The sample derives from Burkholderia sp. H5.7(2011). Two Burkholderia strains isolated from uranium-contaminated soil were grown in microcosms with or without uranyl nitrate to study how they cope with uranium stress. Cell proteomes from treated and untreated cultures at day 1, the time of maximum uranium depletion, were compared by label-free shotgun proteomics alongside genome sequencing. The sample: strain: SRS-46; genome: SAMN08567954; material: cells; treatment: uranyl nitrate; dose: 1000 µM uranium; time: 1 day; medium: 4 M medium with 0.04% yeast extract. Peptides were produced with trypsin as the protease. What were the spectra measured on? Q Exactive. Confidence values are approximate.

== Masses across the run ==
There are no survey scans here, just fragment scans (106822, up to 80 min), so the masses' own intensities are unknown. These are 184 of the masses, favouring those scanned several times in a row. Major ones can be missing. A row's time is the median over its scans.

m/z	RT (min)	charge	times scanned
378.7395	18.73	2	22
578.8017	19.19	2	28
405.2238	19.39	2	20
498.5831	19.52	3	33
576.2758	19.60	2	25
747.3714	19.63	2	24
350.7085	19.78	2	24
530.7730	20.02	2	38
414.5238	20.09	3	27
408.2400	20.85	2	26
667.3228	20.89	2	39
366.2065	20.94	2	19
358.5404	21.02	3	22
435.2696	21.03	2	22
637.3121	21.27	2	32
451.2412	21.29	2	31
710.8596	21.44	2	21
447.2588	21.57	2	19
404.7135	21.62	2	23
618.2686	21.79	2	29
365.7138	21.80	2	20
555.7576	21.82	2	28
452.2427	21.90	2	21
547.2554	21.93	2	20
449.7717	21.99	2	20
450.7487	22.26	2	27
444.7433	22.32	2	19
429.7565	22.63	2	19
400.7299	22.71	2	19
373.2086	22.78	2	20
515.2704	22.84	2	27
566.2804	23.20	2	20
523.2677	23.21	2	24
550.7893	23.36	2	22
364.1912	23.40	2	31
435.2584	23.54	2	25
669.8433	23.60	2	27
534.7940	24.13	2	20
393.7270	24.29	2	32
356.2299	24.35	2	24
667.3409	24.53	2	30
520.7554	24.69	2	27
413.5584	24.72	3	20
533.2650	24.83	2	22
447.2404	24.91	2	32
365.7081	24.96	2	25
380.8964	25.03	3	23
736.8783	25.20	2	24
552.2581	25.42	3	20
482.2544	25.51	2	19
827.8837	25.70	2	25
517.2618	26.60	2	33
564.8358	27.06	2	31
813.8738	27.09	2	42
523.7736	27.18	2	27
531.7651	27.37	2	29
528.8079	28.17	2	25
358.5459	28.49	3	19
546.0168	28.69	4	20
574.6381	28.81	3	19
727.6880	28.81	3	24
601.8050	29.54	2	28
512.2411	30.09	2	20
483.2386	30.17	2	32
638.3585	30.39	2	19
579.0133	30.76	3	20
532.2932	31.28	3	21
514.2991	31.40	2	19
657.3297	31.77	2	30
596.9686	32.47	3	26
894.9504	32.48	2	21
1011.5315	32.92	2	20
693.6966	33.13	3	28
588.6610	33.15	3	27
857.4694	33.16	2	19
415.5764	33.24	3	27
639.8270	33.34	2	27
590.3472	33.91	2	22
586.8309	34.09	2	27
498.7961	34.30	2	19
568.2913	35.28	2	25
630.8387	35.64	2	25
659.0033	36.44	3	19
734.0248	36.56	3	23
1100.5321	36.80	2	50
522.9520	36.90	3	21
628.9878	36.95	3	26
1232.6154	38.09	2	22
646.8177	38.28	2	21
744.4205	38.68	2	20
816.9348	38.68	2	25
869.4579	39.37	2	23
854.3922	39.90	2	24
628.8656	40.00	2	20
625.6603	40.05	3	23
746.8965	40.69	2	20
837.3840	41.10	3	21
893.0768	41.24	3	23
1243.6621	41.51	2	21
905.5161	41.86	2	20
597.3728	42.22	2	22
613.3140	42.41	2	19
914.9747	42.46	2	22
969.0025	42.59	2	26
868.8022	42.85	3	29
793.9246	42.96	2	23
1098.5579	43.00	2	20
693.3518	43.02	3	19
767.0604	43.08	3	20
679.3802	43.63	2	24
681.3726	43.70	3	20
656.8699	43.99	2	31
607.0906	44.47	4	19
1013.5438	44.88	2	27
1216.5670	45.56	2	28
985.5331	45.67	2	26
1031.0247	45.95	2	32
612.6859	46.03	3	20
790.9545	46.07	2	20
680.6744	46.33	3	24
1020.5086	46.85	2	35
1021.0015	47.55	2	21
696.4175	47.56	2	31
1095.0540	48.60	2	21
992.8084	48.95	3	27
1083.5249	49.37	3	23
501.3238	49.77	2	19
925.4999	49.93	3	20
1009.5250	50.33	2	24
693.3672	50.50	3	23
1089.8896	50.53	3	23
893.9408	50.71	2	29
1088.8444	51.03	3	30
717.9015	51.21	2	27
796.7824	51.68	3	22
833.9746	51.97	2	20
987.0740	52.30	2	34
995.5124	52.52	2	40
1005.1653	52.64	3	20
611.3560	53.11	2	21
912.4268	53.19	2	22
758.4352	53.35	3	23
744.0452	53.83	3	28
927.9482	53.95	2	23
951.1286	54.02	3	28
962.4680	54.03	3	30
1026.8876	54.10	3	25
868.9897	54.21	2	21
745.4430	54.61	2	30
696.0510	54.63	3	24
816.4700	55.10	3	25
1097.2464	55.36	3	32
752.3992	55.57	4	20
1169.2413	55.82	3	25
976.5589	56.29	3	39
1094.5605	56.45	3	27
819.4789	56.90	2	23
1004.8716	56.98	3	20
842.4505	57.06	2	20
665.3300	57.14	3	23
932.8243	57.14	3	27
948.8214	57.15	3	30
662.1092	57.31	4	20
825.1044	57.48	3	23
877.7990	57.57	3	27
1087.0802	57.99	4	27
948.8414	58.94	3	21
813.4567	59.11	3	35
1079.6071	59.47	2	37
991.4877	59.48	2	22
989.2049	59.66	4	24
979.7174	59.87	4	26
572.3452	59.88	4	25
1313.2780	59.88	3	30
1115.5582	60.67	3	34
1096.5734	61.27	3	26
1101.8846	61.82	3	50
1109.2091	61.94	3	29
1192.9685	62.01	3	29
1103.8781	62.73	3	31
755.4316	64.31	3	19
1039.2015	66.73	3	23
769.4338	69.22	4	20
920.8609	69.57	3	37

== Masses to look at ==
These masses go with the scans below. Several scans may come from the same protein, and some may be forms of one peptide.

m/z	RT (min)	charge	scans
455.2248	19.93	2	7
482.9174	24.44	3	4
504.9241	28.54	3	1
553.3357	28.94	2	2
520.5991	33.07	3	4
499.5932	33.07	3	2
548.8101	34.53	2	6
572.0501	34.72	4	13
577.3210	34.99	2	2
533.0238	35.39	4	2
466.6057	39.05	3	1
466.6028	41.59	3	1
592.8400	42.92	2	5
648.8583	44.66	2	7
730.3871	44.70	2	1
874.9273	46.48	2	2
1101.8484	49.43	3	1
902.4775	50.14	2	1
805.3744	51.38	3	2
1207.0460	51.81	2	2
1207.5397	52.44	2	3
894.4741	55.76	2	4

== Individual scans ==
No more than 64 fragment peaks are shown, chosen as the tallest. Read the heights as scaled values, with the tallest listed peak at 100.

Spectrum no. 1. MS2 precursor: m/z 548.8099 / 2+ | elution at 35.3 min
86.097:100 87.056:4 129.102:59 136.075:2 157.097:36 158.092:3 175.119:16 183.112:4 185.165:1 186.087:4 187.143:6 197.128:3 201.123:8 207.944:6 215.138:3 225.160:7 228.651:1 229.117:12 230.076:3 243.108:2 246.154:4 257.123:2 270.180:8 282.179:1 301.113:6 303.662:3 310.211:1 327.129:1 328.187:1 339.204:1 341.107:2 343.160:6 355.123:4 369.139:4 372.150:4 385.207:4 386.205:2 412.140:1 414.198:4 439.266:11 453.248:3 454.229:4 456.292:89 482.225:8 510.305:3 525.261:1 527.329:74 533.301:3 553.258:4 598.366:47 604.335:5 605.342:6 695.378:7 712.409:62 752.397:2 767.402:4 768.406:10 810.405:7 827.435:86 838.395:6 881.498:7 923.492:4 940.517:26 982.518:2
Candidate: GVLDNAAPLAR [99%]
Ion assignments: 86.097 -> imm. L/I, 87.056 -> imm. N, 129.102 -> a2, 157.097 -> b2, 158.092 -> y1-NH3, 175.119 -> y1, 186.087 -> internal-NA, 201.123 -> internal-LD-CO, 229.117 -> internal-LD, 230.076 -> internal-DN, 246.154 -> y2, 257.123 -> internal-NAA, 270.180 -> b3, 282.179 -> internal-APL, 301.113 -> internal-DNA, 328.187 -> internal-VLD, 343.160 -> internal-LDN, 372.150 -> internal-DNAA, 385.207 -> b4, 414.198 -> internal-LDNA, 439.266 -> y4-NH3, 456.292 -> y4, 482.225 -> b5-NH3, 510.305 -> y5-NH3, 527.329 -> y5, 553.258 -> b6-NH3, 598.366 -> y6, 695.378 -> y7-NH3, 712.409 -> y7, 810.405 -> y8-NH3, 827.435 -> y8, 923.492 -> y9-NH3, 940.517 -> y9

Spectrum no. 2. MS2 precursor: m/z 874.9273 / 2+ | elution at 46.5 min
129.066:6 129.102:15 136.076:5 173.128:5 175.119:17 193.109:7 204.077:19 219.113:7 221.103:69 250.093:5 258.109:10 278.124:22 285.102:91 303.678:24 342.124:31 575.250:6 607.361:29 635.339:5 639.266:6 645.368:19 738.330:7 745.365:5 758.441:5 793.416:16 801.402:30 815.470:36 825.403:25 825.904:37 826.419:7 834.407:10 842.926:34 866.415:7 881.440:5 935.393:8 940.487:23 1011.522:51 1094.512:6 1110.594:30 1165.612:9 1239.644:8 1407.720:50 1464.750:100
Candidate: M(+15.99)HGPAEVAFADTLFAR [99%]
Ion assignments: 175.119 -> y1, 219.113 -> internal-AF, 221.103 -> b2-CH4SO, 278.124 -> b3-CH4SO, 285.102 -> b2, 342.124 -> b3, 607.361 -> y5, 639.266 -> b6, 738.330 -> b7, 745.365 -> b8-CH4SO, 793.416 -> y7, 801.402 -> y15 2+, 842.926 -> prec-CH4SO 2+, 866.415 -> prec-NH3 2+, 940.487 -> y8, 1011.522 -> y9, 1110.594 -> y10, 1239.644 -> y11, 1407.720 -> y13, 1464.750 -> y14

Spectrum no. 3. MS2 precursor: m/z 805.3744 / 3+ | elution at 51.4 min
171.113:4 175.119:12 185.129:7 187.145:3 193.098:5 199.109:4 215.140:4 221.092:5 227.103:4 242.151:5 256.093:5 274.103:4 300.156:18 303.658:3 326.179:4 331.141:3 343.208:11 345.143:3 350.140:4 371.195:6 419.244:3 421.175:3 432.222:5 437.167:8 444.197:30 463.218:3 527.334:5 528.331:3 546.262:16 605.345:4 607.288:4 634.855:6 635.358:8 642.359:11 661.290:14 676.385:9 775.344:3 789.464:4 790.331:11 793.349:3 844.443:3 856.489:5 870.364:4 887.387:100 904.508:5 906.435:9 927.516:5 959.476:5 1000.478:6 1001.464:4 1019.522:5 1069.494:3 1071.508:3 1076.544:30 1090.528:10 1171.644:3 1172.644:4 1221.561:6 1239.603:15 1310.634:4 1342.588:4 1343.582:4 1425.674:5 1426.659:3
Candidate: WGSLYDALYGTDALPEDNGAER as its M+1 isotope [99%]
Ion assignments: 175.119 -> y1, 185.129 -> internal-AL, 193.098 -> internal-YG-CO, 199.109 -> internal-PE-CO, 221.092 -> internal-YG, 227.103 -> internal-PE, 256.093 -> internal-GTD-H2O, 274.103 -> internal-GTD, 300.156 -> internal-DAL, 331.141 -> b3, 345.143 -> internal-GTDA, 432.222 -> y4, 437.167 -> internal-YGTD, 444.197 -> y8 2+, 463.218 -> internal-LYDA, 546.262 -> y5, 607.288 -> b5, 661.290 -> y6, 775.344 -> b7-H2O, 790.331 -> y7, 793.349 -> b7, 870.364 -> y8-NH3, 887.387 -> y8, 906.435 -> b8, 1000.478 -> y9, 1069.494 -> b9, 1071.508 -> y10, 1342.588 -> b12, 1343.582 -> b12 13C

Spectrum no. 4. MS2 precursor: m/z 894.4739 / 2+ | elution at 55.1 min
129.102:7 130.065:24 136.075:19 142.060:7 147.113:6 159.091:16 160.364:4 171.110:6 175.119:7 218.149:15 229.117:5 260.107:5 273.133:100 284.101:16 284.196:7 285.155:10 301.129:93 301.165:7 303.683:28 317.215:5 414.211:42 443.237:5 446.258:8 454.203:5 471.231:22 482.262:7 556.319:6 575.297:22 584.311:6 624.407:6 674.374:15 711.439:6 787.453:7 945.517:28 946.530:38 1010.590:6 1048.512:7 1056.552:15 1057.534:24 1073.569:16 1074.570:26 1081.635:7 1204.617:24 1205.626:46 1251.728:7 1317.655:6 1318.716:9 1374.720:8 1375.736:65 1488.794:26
Candidate: NWLGLMQGTLVEEVAK [99%]
Ion assignments: 129.102 -> y1-H2O, 147.113 -> y1, 159.091 -> imm. W, 171.110 -> internal-LG, 218.149 -> y2, 229.117 -> internal-VE, 260.107 -> internal-MQ, 273.133 -> a2, 284.101 -> b2-NH3, 284.196 -> internal-LGL, 301.129 -> b2, 317.215 -> y3, 414.211 -> b3, 443.237 -> a4, 446.258 -> y4, 454.203 -> b4-NH3, 471.231 -> b4, 556.319 -> a5, 575.297 -> y5, 584.311 -> b5, 674.374 -> y6, 787.453 -> y7, 945.517 -> y9, 1056.552 -> y10-NH3, 1073.569 -> y10, 1204.617 -> y11, 1374.720 -> y13

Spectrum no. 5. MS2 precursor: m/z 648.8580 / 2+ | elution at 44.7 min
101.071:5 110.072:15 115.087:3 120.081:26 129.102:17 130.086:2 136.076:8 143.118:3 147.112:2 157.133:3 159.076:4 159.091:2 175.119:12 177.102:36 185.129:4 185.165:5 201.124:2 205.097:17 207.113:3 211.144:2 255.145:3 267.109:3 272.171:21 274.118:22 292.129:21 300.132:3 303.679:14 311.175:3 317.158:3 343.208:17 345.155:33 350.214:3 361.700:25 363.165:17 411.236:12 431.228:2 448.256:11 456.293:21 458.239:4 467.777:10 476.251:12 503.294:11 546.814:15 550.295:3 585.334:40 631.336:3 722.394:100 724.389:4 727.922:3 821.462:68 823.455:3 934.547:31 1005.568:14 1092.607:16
Candidate: unassigned

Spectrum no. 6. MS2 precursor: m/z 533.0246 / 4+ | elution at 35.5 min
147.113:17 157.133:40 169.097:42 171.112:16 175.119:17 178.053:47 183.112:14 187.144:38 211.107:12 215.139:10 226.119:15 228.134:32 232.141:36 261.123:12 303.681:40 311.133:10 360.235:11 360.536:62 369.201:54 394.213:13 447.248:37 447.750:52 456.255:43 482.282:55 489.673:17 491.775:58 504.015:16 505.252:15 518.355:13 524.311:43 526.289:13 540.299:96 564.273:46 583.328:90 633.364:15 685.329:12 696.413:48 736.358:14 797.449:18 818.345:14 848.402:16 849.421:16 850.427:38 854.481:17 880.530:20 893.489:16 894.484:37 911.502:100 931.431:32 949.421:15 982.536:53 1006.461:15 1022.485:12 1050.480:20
Candidate: LNADRDYTTPAGGTLTLHGR [99%]
Ion assignments: 169.097 -> internal-PA, 175.119 -> y1, 187.144 -> internal-TL-CO, 211.107 -> b2-NH3, 215.139 -> internal-TL, 226.119 -> internal-PAG, 228.134 -> b2, 232.141 -> y2, 360.536 -> y11 3+, 369.201 -> y3, 394.213 -> y12 3+, 447.248 -> y9-H2O 2+, 456.255 -> y9 2+, 482.282 -> y4, 491.775 -> y10 2+, 540.299 -> y11 2+, 583.328 -> y5, 685.329 -> b6, 696.413 -> y6, 854.481 -> y8, 893.489 -> y9-H2O, 894.484 -> y9-NH3, 911.502 -> y9, 931.431 -> b8-H2O, 982.536 -> y10, 1022.485 -> a9, 1050.480 -> b9

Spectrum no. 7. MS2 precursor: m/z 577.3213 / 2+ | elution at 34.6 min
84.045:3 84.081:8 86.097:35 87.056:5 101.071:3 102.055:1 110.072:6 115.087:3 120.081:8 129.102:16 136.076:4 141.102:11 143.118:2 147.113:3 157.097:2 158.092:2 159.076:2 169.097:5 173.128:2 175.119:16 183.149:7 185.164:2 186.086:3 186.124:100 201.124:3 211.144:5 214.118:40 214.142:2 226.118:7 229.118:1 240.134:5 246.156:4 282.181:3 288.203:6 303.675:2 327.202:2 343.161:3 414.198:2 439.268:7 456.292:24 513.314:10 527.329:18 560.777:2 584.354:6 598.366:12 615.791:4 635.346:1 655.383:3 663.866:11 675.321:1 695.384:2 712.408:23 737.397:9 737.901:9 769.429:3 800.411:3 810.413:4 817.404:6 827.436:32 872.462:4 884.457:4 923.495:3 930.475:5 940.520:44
Compared with scan 1, this peptide measures about 57.02 Da heavier. Recurring here: that scan's y1, y2, y4, y5, y6, y7, y8 and y9. Moved by the same mass: that scan's b2 to 214.118, b3 to 327.202.
Candidate: (+57.02)-GVLDNAAPLAR [65%]
Ion assignments: 86.097 -> imm. L/I, 87.056 -> a1, 141.102 -> internal-AP-CO, 158.092 -> y1-NH3, 169.097 -> internal-AP, 175.119 -> y1, 183.149 -> internal-PL-CO, 186.086 -> internal-NA, 186.124 -> a2, 201.124 -> internal-LD-CO, 211.144 -> internal-PL, 214.118 -> b2, 229.118 -> internal-LD, 240.134 -> internal-AAP, 246.156 -> y2, 282.181 -> internal-APL, 327.202 -> b3, 343.161 -> internal-LDN, 414.198 -> internal-LDNA, 439.268 -> y4-NH3, 456.292 -> y4, 527.329 -> y5, 598.366 -> y6, 695.384 -> y7-NH3, 712.408 -> y7, 810.413 -> y8-NH3, 827.436 -> y8, 923.495 -> y9-NH3, 940.520 -> y9

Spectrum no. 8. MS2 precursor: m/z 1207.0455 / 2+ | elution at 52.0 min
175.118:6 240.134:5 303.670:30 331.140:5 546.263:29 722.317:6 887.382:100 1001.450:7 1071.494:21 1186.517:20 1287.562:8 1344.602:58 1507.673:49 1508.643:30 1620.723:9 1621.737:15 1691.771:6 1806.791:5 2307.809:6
Candidate: WGSLYDALYGTDALPEDNGAER [99%]
Ion assignments: 175.118 -> y1, 331.140 -> b3, 546.263 -> y5, 722.317 -> b6, 887.382 -> y8, 1071.494 -> y10, 1186.517 -> y11, 1287.562 -> y12, 1344.602 -> y13, 1507.673 -> y14, 1620.723 -> y15, 1621.737 -> y15 13C, 1691.771 -> y16, 1806.791 -> y17

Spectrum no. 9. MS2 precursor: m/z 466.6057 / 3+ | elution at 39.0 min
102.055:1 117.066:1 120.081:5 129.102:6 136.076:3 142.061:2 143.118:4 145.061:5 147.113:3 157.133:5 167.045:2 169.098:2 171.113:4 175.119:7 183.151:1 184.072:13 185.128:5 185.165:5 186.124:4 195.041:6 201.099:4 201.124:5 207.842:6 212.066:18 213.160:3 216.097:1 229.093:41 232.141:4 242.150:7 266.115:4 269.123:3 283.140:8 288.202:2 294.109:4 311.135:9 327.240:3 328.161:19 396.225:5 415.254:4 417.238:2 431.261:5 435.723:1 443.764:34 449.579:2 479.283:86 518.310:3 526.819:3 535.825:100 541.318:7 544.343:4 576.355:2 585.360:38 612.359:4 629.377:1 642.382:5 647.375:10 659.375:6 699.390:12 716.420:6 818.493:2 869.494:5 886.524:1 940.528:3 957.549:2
Candidate: NNVLAGLSAGLRGR [99%]
Ion assignments: 143.118 -> internal-GL-CO, 157.133 -> internal-LA-CO, 171.113 -> internal-GL, 175.119 -> y1, 185.128 -> internal-LA, 185.165 -> internal-VL-CO, 201.099 -> a2, 201.124 -> internal-LS, 212.066 -> b2-NH3, 213.160 -> internal-VL, 216.097 -> internal-SAG, 229.093 -> b2, 232.141 -> y2, 242.150 -> internal-LAG, 311.135 -> b3-NH3, 328.161 -> b3, 415.254 -> y8 2+, 443.764 -> y9 2+, 479.283 -> y10 2+, 526.819 -> y11-H2O 2+, 535.825 -> y11 2+, 541.318 -> y5-NH3, 576.355 -> y12-H2O 2+, 585.360 -> y12 2+, 612.359 -> y6-NH3, 629.377 -> y6, 642.382 -> y13 2+, 699.390 -> y7-NH3, 716.420 -> y7, 869.494 -> y9-NH3, 886.524 -> y9, 940.528 -> y10-NH3, 957.549 -> y10

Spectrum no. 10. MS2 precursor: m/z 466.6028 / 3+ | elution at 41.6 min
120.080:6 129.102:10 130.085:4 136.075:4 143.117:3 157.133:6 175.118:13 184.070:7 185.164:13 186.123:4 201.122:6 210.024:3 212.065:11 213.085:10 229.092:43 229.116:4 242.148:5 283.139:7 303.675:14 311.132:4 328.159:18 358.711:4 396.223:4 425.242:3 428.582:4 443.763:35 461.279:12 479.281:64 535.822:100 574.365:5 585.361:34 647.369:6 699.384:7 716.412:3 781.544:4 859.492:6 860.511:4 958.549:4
The same precursor as scan 9, but 3 min later. Shared peaks include that scan's b2, b3, y1, y7, y9 2+, y10 2+, y11 2+ and y12 2+.
Candidate: NNVLAGLSAGLRGR [90%]
Ion assignments: 175.118 -> y1, 201.122 -> internal-LS, 212.065 -> b2-NH3, 229.092 -> b2, 242.148 -> internal-LAG, 311.132 -> b3-NH3, 328.159 -> b3, 358.711 -> y7 2+, 443.763 -> y9 2+, 479.281 -> y10 2+, 535.822 -> y11 2+, 585.361 -> y12 2+, 699.384 -> y7-NH3, 716.412 -> y7

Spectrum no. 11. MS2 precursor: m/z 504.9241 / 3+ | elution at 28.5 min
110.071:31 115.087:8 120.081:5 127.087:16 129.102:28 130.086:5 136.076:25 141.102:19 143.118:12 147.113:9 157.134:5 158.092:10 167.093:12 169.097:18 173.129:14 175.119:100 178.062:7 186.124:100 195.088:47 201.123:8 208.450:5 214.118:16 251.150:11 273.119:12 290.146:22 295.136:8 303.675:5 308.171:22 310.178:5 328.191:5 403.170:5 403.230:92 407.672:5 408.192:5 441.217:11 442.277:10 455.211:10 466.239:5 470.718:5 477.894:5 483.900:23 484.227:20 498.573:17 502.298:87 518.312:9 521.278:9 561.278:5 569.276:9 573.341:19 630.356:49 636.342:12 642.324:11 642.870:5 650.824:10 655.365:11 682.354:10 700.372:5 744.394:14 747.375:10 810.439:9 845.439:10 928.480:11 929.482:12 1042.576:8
Candidate: NVGHLM(+15.99)TNGAVLDR [99%]
Ion assignments: 110.071 -> imm. H, 158.092 -> y1-NH3, 167.093 -> internal-GH-CO, 175.119 -> y1, 186.124 -> a2, 195.088 -> internal-GH, 214.118 -> b2, 251.150 -> internal-HL, 273.119 -> y2-NH3, 290.146 -> y2, 308.171 -> internal-GHL, 403.230 -> y3, 470.718 -> b9 2+, 502.298 -> y4, 521.278 -> b5, 573.341 -> y5, 630.356 -> y6, 744.394 -> y7, 845.439 -> y8, 928.480 -> y9-CH4SO, 929.482 -> y9-CH4SO 13C

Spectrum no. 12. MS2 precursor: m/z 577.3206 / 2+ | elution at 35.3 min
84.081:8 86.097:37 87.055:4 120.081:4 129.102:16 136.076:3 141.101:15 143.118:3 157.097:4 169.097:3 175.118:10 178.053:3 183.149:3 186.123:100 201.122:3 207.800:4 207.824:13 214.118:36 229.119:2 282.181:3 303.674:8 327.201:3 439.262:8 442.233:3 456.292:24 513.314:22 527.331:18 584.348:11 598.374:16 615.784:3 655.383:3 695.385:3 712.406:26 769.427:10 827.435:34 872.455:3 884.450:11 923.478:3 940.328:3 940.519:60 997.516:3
Compared with scan 1, the neutral mass is about 57.02 Da heavier. Shared peaks include scan 1's y1, y4, y5, y7, y8 and y9. Shifted by that mass: that scan's b2 to 214.118, b3 to 327.201, b4 to 442.233.
Candidate: (+57.02)-GVLDNAAPLAR [65%]
Ion assignments: 86.097 -> imm. L/I, 87.055 -> a1, 141.101 -> internal-AP-CO, 169.097 -> internal-AP, 175.118 -> y1, 186.123 -> a2, 201.122 -> internal-LD-CO, 214.118 -> b2, 229.119 -> internal-LD, 282.181 -> internal-APL, 327.201 -> b3, 439.262 -> y4-NH3, 442.233 -> b4, 456.292 -> y4, 527.331 -> y5, 695.385 -> y7-NH3, 712.406 -> y7, 827.435 -> y8, 940.519 -> y9

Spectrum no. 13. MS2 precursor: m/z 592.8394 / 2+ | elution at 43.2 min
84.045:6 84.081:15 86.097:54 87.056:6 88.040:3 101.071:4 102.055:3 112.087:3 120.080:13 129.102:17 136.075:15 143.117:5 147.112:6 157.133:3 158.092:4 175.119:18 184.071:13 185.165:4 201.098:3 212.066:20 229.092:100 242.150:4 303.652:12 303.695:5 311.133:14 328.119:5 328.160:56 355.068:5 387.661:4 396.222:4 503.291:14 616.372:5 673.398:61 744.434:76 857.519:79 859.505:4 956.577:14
Compared with scan 10, the neutral mass is about 213.12 Da lighter. The peaks in common include that scan's b2, b3 and y1. Shifted by that mass: that scan's y7 to 503.291 (y5 here).
Candidate: NNVLAGLSAGLR [99%]
Ion assignments: 86.097 -> imm. L/I, 87.056 -> a1, 112.087 -> imm. R-NH3, 158.092 -> y1-NH3, 175.119 -> y1, 201.098 -> a2, 212.066 -> b2-NH3, 229.092 -> b2, 242.150 -> internal-LAG, 311.133 -> b3-NH3, 328.160 -> b3, 503.291 -> y5, 616.372 -> y6, 673.398 -> y7, 744.434 -> y8, 857.519 -> y9, 956.577 -> y10

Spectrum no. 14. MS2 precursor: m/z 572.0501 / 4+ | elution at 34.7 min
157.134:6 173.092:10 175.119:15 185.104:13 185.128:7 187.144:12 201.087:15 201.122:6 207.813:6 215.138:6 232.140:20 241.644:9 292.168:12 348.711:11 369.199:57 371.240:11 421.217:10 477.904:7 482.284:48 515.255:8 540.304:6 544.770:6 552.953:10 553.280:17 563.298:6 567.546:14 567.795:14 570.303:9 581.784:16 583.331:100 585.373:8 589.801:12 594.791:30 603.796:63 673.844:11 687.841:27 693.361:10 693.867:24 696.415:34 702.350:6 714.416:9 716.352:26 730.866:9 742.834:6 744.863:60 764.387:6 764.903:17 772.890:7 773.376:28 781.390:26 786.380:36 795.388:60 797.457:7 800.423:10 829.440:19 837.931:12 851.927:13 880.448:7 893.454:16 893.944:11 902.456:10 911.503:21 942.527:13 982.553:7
Compared with scan 6, the neutral mass is about 156.10 Da heavier. The peaks in common include that scan's y1, y2, y3, y4, y5, y6, y9 and y11 2+.
Candidate: RLNADRDYTTPAGGTLTLHGR [99%]
Ion assignments: 175.119 -> y1, 185.104 -> y3 2+, 187.144 -> internal-TL-CO, 215.138 -> internal-TL, 232.140 -> y2, 241.644 -> y4 2+, 292.168 -> y5 2+, 348.711 -> y6 2+, 369.199 -> y3, 421.217 -> b7 2+, 477.904 -> b13 3+, 482.284 -> y4, 540.304 -> y11 2+, 567.546 -> prec-H2O 4+, 567.795 -> prec-NH3 4+, 570.303 -> b5, 583.331 -> y5, 594.791 -> b10-H2O 2+, 603.796 -> b10 2+, 687.841 -> b12 2+, 696.415 -> y6, 716.352 -> b13 2+, 744.863 -> b14 2+, 786.380 -> b15-H2O 2+, 795.388 -> b15 2+, 797.457 -> y7, 851.927 -> b16 2+, 893.454 -> b17-H2O 2+, 893.944 -> b17-NH3 2+, 902.456 -> b17 2+, 911.503 -> y9

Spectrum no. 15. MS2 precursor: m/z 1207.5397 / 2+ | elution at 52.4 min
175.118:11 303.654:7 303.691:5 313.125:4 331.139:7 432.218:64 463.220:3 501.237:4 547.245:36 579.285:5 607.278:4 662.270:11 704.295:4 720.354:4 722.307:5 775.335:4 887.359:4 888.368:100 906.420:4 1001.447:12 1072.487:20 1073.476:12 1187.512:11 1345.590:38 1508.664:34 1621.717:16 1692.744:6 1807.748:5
Relative to scan 8, this peptide measures about 0.99 Da heavier. The peaks in common include that scan's b3, b6 and y1. Shifted by that mass: scan 8's y5 to 547.245, y8 to 888.368, y10 to 1072.487, y11 to 1187.512, y13 to 1345.590.
Candidate: WGSLYDALYGTDALPEDN(+0.98)GAER [99%]
Ion assignments: 175.118 -> y1, 313.125 -> b3-H2O, 331.139 -> b3, 432.218 -> y4, 547.245 -> y5, 579.285 -> a5, 607.278 -> b5, 662.270 -> y6, 704.295 -> b6-H2O, 722.307 -> b6, 775.335 -> b7-H2O, 888.368 -> y8, 906.420 -> b8, 1001.447 -> y9, 1072.487 -> y10, 1187.512 -> y11, 1345.590 -> y13, 1508.664 -> y14, 1621.717 -> y15, 1692.744 -> y16

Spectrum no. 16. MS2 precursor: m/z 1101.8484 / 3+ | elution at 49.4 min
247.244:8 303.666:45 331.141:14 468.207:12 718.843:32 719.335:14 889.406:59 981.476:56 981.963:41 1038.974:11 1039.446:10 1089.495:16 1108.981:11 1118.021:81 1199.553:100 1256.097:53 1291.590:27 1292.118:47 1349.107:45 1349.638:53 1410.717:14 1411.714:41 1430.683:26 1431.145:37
Candidate: WGSLYDALYGTDALPEDGGAE(+57.02)RTSAYNPTR [30%]
Ion assignments: 331.141 -> b3, 718.843 -> y13 2+, 889.406 -> y16 2+, 981.476 -> y18 2+, 1038.974 -> y19 2+, 1089.495 -> y20 2+, 1118.021 -> y21 2+, 1199.553 -> y22 2+, 1256.097 -> y23 2+, 1291.590 -> y24 2+, 1349.107 -> y25 2+

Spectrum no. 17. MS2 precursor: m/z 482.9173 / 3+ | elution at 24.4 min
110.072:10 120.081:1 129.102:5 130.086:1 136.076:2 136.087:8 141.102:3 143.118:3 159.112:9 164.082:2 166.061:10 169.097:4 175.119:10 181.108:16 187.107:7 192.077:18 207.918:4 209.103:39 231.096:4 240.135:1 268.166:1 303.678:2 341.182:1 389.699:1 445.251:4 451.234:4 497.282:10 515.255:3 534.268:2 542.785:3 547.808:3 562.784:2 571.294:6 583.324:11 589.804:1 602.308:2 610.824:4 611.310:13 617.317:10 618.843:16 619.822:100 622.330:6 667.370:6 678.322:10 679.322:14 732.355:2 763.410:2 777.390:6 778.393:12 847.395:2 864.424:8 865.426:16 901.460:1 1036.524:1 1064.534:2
Candidate: AHPGPVRDHAAYR [98%]
Ion assignments: 110.072 -> imm. H, 136.076 -> imm. Y, 175.119 -> y1, 181.108 -> a2, 209.103 -> b2, 534.268 -> y9-NH3 2+, 542.785 -> y9 2+, 562.784 -> y10-NH3 2+, 571.294 -> y10 2+, 610.824 -> y11-H2O 2+, 611.310 -> y11-NH3 2+, 617.317 -> y5, 619.822 -> y11 2+, 622.330 -> internal-PGPVRD, 732.355 -> y6
Probably co-isolated: VSVYRQPD, charge 2, m/z 482.25; its peaks: 187.107 -> b2, 231.096 -> y2, 515.255 -> y4, 678.322 -> y5, 777.390 -> y6, 864.424 -> y7

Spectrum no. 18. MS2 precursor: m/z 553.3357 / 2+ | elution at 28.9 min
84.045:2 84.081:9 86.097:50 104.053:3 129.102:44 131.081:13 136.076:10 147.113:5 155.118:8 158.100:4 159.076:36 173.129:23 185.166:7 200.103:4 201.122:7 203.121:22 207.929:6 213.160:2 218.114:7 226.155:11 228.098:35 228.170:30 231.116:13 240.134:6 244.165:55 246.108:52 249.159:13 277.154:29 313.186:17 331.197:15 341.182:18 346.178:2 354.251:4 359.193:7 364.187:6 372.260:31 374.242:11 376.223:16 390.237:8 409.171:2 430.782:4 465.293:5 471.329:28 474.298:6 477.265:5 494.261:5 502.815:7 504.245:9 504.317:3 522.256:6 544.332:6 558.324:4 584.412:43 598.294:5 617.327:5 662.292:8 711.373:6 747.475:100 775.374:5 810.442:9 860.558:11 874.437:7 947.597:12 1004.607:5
Candidate: TGSIYIVKPK [99%]
Ion assignments: 84.081 -> imm. K-NH3, 86.097 -> imm. L/I, 129.102 -> y1-H2O, 131.081 -> a2, 136.076 -> imm. Y, 147.113 -> y1, 159.076 -> b2, 173.129 -> internal-SI-CO, 185.166 -> internal-IV-CO, 201.122 -> internal-SI, 213.160 -> internal-IV, 218.114 -> a3, 226.155 -> y2-H2O, 228.098 -> b3-H2O, 228.170 -> internal-VK, 244.165 -> y2, 246.108 -> b3, 249.159 -> internal-IY-CO, 277.154 -> internal-IY, 331.197 -> a4, 341.182 -> b4-H2O, 346.178 -> internal-SIY-H2O, 354.251 -> y3-H2O, 359.193 -> b4, 364.187 -> internal-SIY, 372.260 -> y3, 374.242 -> y6 2+, 376.223 -> internal-YIV, 390.237 -> internal-IYI, 430.782 -> y7 2+, 465.293 -> y8-H2O 2+, 471.329 -> y4, 474.298 -> y8 2+, 494.261 -> a5, 502.815 -> y9 2+, 504.245 -> b5-H2O, 504.317 -> internal-YIVK, 522.256 -> b5, 544.332 -> prec-H2O 2+, 584.412 -> y5, 617.327 -> b6-H2O, 747.475 -> y6, 860.558 -> y7, 947.597 -> y8, 1004.607 -> y9

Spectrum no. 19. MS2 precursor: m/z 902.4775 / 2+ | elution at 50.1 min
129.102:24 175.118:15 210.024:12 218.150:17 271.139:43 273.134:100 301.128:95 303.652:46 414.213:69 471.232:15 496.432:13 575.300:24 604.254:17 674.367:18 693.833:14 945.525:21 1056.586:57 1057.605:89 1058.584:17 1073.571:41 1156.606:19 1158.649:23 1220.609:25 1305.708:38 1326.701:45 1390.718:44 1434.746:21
Compared with scan 4, this peptide measures about 16.01 Da heavier. Shared peaks include scan 4's b2, b3, b4, y2, y5, y6, y9 and y10. Moved by the same mass: that scan's y11 to 1220.609, y13 to 1390.718.
Candidate: NWLGLM(+15.99)QGTLVEEVAK [90%]
Ion assignments: 129.102 -> y1-H2O, 218.150 -> y2, 273.134 -> a2, 301.128 -> b2, 414.213 -> b3, 471.232 -> b4, 575.300 -> y5, 674.367 -> y6, 945.525 -> y9, 1073.571 -> y10, 1156.606 -> y11-CH4SO, 1220.609 -> y11, 1390.718 -> y13

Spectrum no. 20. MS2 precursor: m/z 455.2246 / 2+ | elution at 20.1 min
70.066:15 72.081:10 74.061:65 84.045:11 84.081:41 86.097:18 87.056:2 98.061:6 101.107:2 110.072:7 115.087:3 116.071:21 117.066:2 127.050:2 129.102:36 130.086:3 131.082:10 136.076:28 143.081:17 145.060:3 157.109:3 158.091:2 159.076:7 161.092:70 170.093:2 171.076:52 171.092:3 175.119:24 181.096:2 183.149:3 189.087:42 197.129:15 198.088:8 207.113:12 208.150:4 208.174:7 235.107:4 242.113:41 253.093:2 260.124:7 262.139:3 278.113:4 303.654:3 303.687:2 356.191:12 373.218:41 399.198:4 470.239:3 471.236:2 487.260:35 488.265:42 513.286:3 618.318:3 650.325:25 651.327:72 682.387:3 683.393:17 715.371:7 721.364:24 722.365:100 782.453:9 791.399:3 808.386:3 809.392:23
Candidate: TSAYNPTR [99%]
Ion assignments: 70.066 -> imm. P, 74.061 -> a1, 87.056 -> imm. N, 131.082 -> internal-SA-CO, 136.076 -> imm. Y, 157.109 -> y1-H2O, 158.091 -> y1-NH3, 159.076 -> internal-SA, 161.092 -> a2, 171.076 -> b2-H2O, 175.119 -> y1, 189.087 -> b2, 207.113 -> internal-AY-CO, 235.107 -> internal-AY, 242.113 -> b3-H2O, 260.124 -> b3, 278.113 -> internal-YN, 356.191 -> y3-NH3, 373.218 -> y3, 470.239 -> y4-NH3, 487.260 -> y4, 650.325 -> y5, 721.364 -> y6, 808.386 -> y7

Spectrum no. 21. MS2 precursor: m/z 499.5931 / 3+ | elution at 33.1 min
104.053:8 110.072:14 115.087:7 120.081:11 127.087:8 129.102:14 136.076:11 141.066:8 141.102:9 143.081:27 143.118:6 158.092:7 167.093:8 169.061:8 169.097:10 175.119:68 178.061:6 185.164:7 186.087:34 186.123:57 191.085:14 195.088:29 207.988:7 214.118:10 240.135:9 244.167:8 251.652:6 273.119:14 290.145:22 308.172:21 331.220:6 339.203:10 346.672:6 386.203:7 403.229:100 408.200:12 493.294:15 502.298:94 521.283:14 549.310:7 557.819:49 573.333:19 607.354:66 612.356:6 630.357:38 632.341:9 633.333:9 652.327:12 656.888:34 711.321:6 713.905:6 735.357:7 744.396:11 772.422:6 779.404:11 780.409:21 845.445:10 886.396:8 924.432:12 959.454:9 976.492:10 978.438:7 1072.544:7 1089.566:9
Relative to scan 11, this peptide measures about 15.99 Da lighter. Shared peaks include that scan's y1, y2, y3, y4, y5, y6, y7 and y8.
Candidate: NVGHLMTNGAVLDR [99%]
Ion assignments: 104.053 -> imm. M, 110.072 -> imm. H, 158.092 -> y1-NH3, 167.093 -> internal-GH-CO, 175.119 -> y1, 186.123 -> a2, 195.088 -> internal-GH, 214.118 -> b2, 251.652 -> y4 2+, 273.119 -> y2-NH3, 290.145 -> y2, 308.172 -> internal-GHL, 386.203 -> y3-NH3, 403.229 -> y3, 408.200 -> b4, 502.298 -> y4, 521.283 -> b5, 573.333 -> y5, 630.357 -> y6, 633.333 -> y12-H2O 2+, 652.327 -> b6, 735.357 -> b7-H2O, 744.396 -> y7, 845.445 -> y8, 924.432 -> b9, 959.454 -> y9-NH3, 976.492 -> y9, 978.438 -> b10-NH3, 1072.544 -> y10-NH3, 1089.566 -> y10

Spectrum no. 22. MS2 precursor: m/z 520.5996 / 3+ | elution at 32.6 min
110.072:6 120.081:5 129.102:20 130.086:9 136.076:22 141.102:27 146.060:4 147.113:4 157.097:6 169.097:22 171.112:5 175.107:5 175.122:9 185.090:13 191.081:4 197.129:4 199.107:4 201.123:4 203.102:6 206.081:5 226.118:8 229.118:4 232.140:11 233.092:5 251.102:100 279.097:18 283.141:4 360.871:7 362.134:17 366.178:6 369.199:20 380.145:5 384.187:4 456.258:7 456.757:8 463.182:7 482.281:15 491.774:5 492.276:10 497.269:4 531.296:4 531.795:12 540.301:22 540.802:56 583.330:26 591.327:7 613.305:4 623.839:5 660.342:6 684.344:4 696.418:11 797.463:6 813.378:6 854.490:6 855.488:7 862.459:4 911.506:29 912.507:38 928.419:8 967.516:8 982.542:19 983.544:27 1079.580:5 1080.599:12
Compared with scan 6, the neutral mass is about 569.29 Da lighter. Shared peaks include that scan's y5, y6, y8, y9, y9 2+, y10, y10 2+ and y11 2+.
Candidate: DYTTPAGGTLTLHGR [99%]
Ion assignments: 110.072 -> imm. H, 136.076 -> imm. Y, 141.102 -> internal-PA-CO, 169.097 -> internal-PA, 171.112 -> internal-TP-CO, 175.107 -> internal-TT-CO, 175.122 -> y1, 185.090 -> internal-TT-H2O, 199.107 -> internal-TP, 203.102 -> internal-TT, 226.118 -> internal-PAG, 232.140 -> y2, 251.102 -> a2, 279.097 -> b2, 283.141 -> internal-PAGG, 362.134 -> b3-H2O, 369.199 -> y3, 380.145 -> b3, 384.187 -> internal-PAGGT, 456.258 -> y9 2+, 463.182 -> b4-H2O, 482.281 -> y4, 491.774 -> y10 2+, 497.269 -> internal-PAGGTL, 531.296 -> y11-H2O 2+, 540.301 -> y11 2+, 583.330 -> y5, 696.418 -> y6, 797.463 -> y7, 854.490 -> y8, 911.506 -> y9, 982.542 -> y10

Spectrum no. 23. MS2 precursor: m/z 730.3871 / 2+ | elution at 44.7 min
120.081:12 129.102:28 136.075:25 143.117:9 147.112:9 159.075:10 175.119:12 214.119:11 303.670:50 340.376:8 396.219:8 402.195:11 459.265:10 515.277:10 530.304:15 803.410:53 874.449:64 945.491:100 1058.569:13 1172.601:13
Candidate: TSVNLAAC(+57.02)IAAAAAR [99%]
Ion assignments: 175.119 -> y1, 214.119 -> internal-VN, 402.195 -> b4, 459.265 -> y5, 515.277 -> b5, 530.304 -> y6, 803.410 -> y8, 874.449 -> y9, 945.491 -> y10, 1058.569 -> y11, 1172.601 -> y12

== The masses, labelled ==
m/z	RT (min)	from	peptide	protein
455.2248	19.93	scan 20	TSAYNPTR	a variant or close relative of glcB
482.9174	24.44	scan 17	AHPGPVRDHAAYR	glcB
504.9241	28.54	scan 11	NVGHLM(+15.99)TNGAVLDR	glcB
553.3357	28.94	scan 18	TGSIYIVKPK	glcB
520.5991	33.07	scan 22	DYTTPAGGTLTLHGR	glcB
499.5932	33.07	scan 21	NVGHLMTNGAVLDR	glcB
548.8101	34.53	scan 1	GVLDNAAPLAR	glcB
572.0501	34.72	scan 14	RLNADRDYTTPAGGTLTLHGR	glcB
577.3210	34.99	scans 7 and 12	(+57.02)-GVLDNAAPLAR (uncertain)	glcB, if the peptide is right
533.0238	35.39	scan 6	LNADRDYTTPAGGTLTLHGR	glcB
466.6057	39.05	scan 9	NNVLAGLSAGLRGR	a variant or close relative of glcB
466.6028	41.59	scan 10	NNVLAGLSAGLRGR	a variant or close relative of glcB
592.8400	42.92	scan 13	NNVLAGLSAGLR	a variant or close relative of glcB
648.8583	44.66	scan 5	unassigned	-
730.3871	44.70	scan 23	TSVNLAAC(+57.02)IAAAAAR	a variant or close relative of glcB
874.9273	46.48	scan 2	M(+15.99)HGPAEVAFADTLFAR	a variant or close relative of glcB
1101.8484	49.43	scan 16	WGSLYDALYGTDALPEDGGAE(+57.02)RTSAYNPTR (only a guess)	a variant or close relative of glcB, if the peptide is right
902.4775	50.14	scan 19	NWLGLM(+15.99)QGTLVEEVAK	glcB
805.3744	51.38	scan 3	WGSLYDALYGTDALPEDNGAER as its M+1 isotope	glcB
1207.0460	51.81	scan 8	WGSLYDALYGTDALPEDNGAER	glcB
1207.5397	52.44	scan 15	WGSLYDALYGTDALPEDN(+0.98)GAER	glcB
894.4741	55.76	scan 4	NWLGLMQGTLVEEVAK	glcB

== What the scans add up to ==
- Scans 1, 2, 3, 4, 6, 8, 9, 10, 11, 13, 14, 15, 17, 18, 19, 20, 21, 22 and 23: 14 peptides of Malate synthase G (glcB, A0A108ESP9, Burkholderia ubonensis) or of its close relatives. Scans 7, 12 and 16 may belong here too.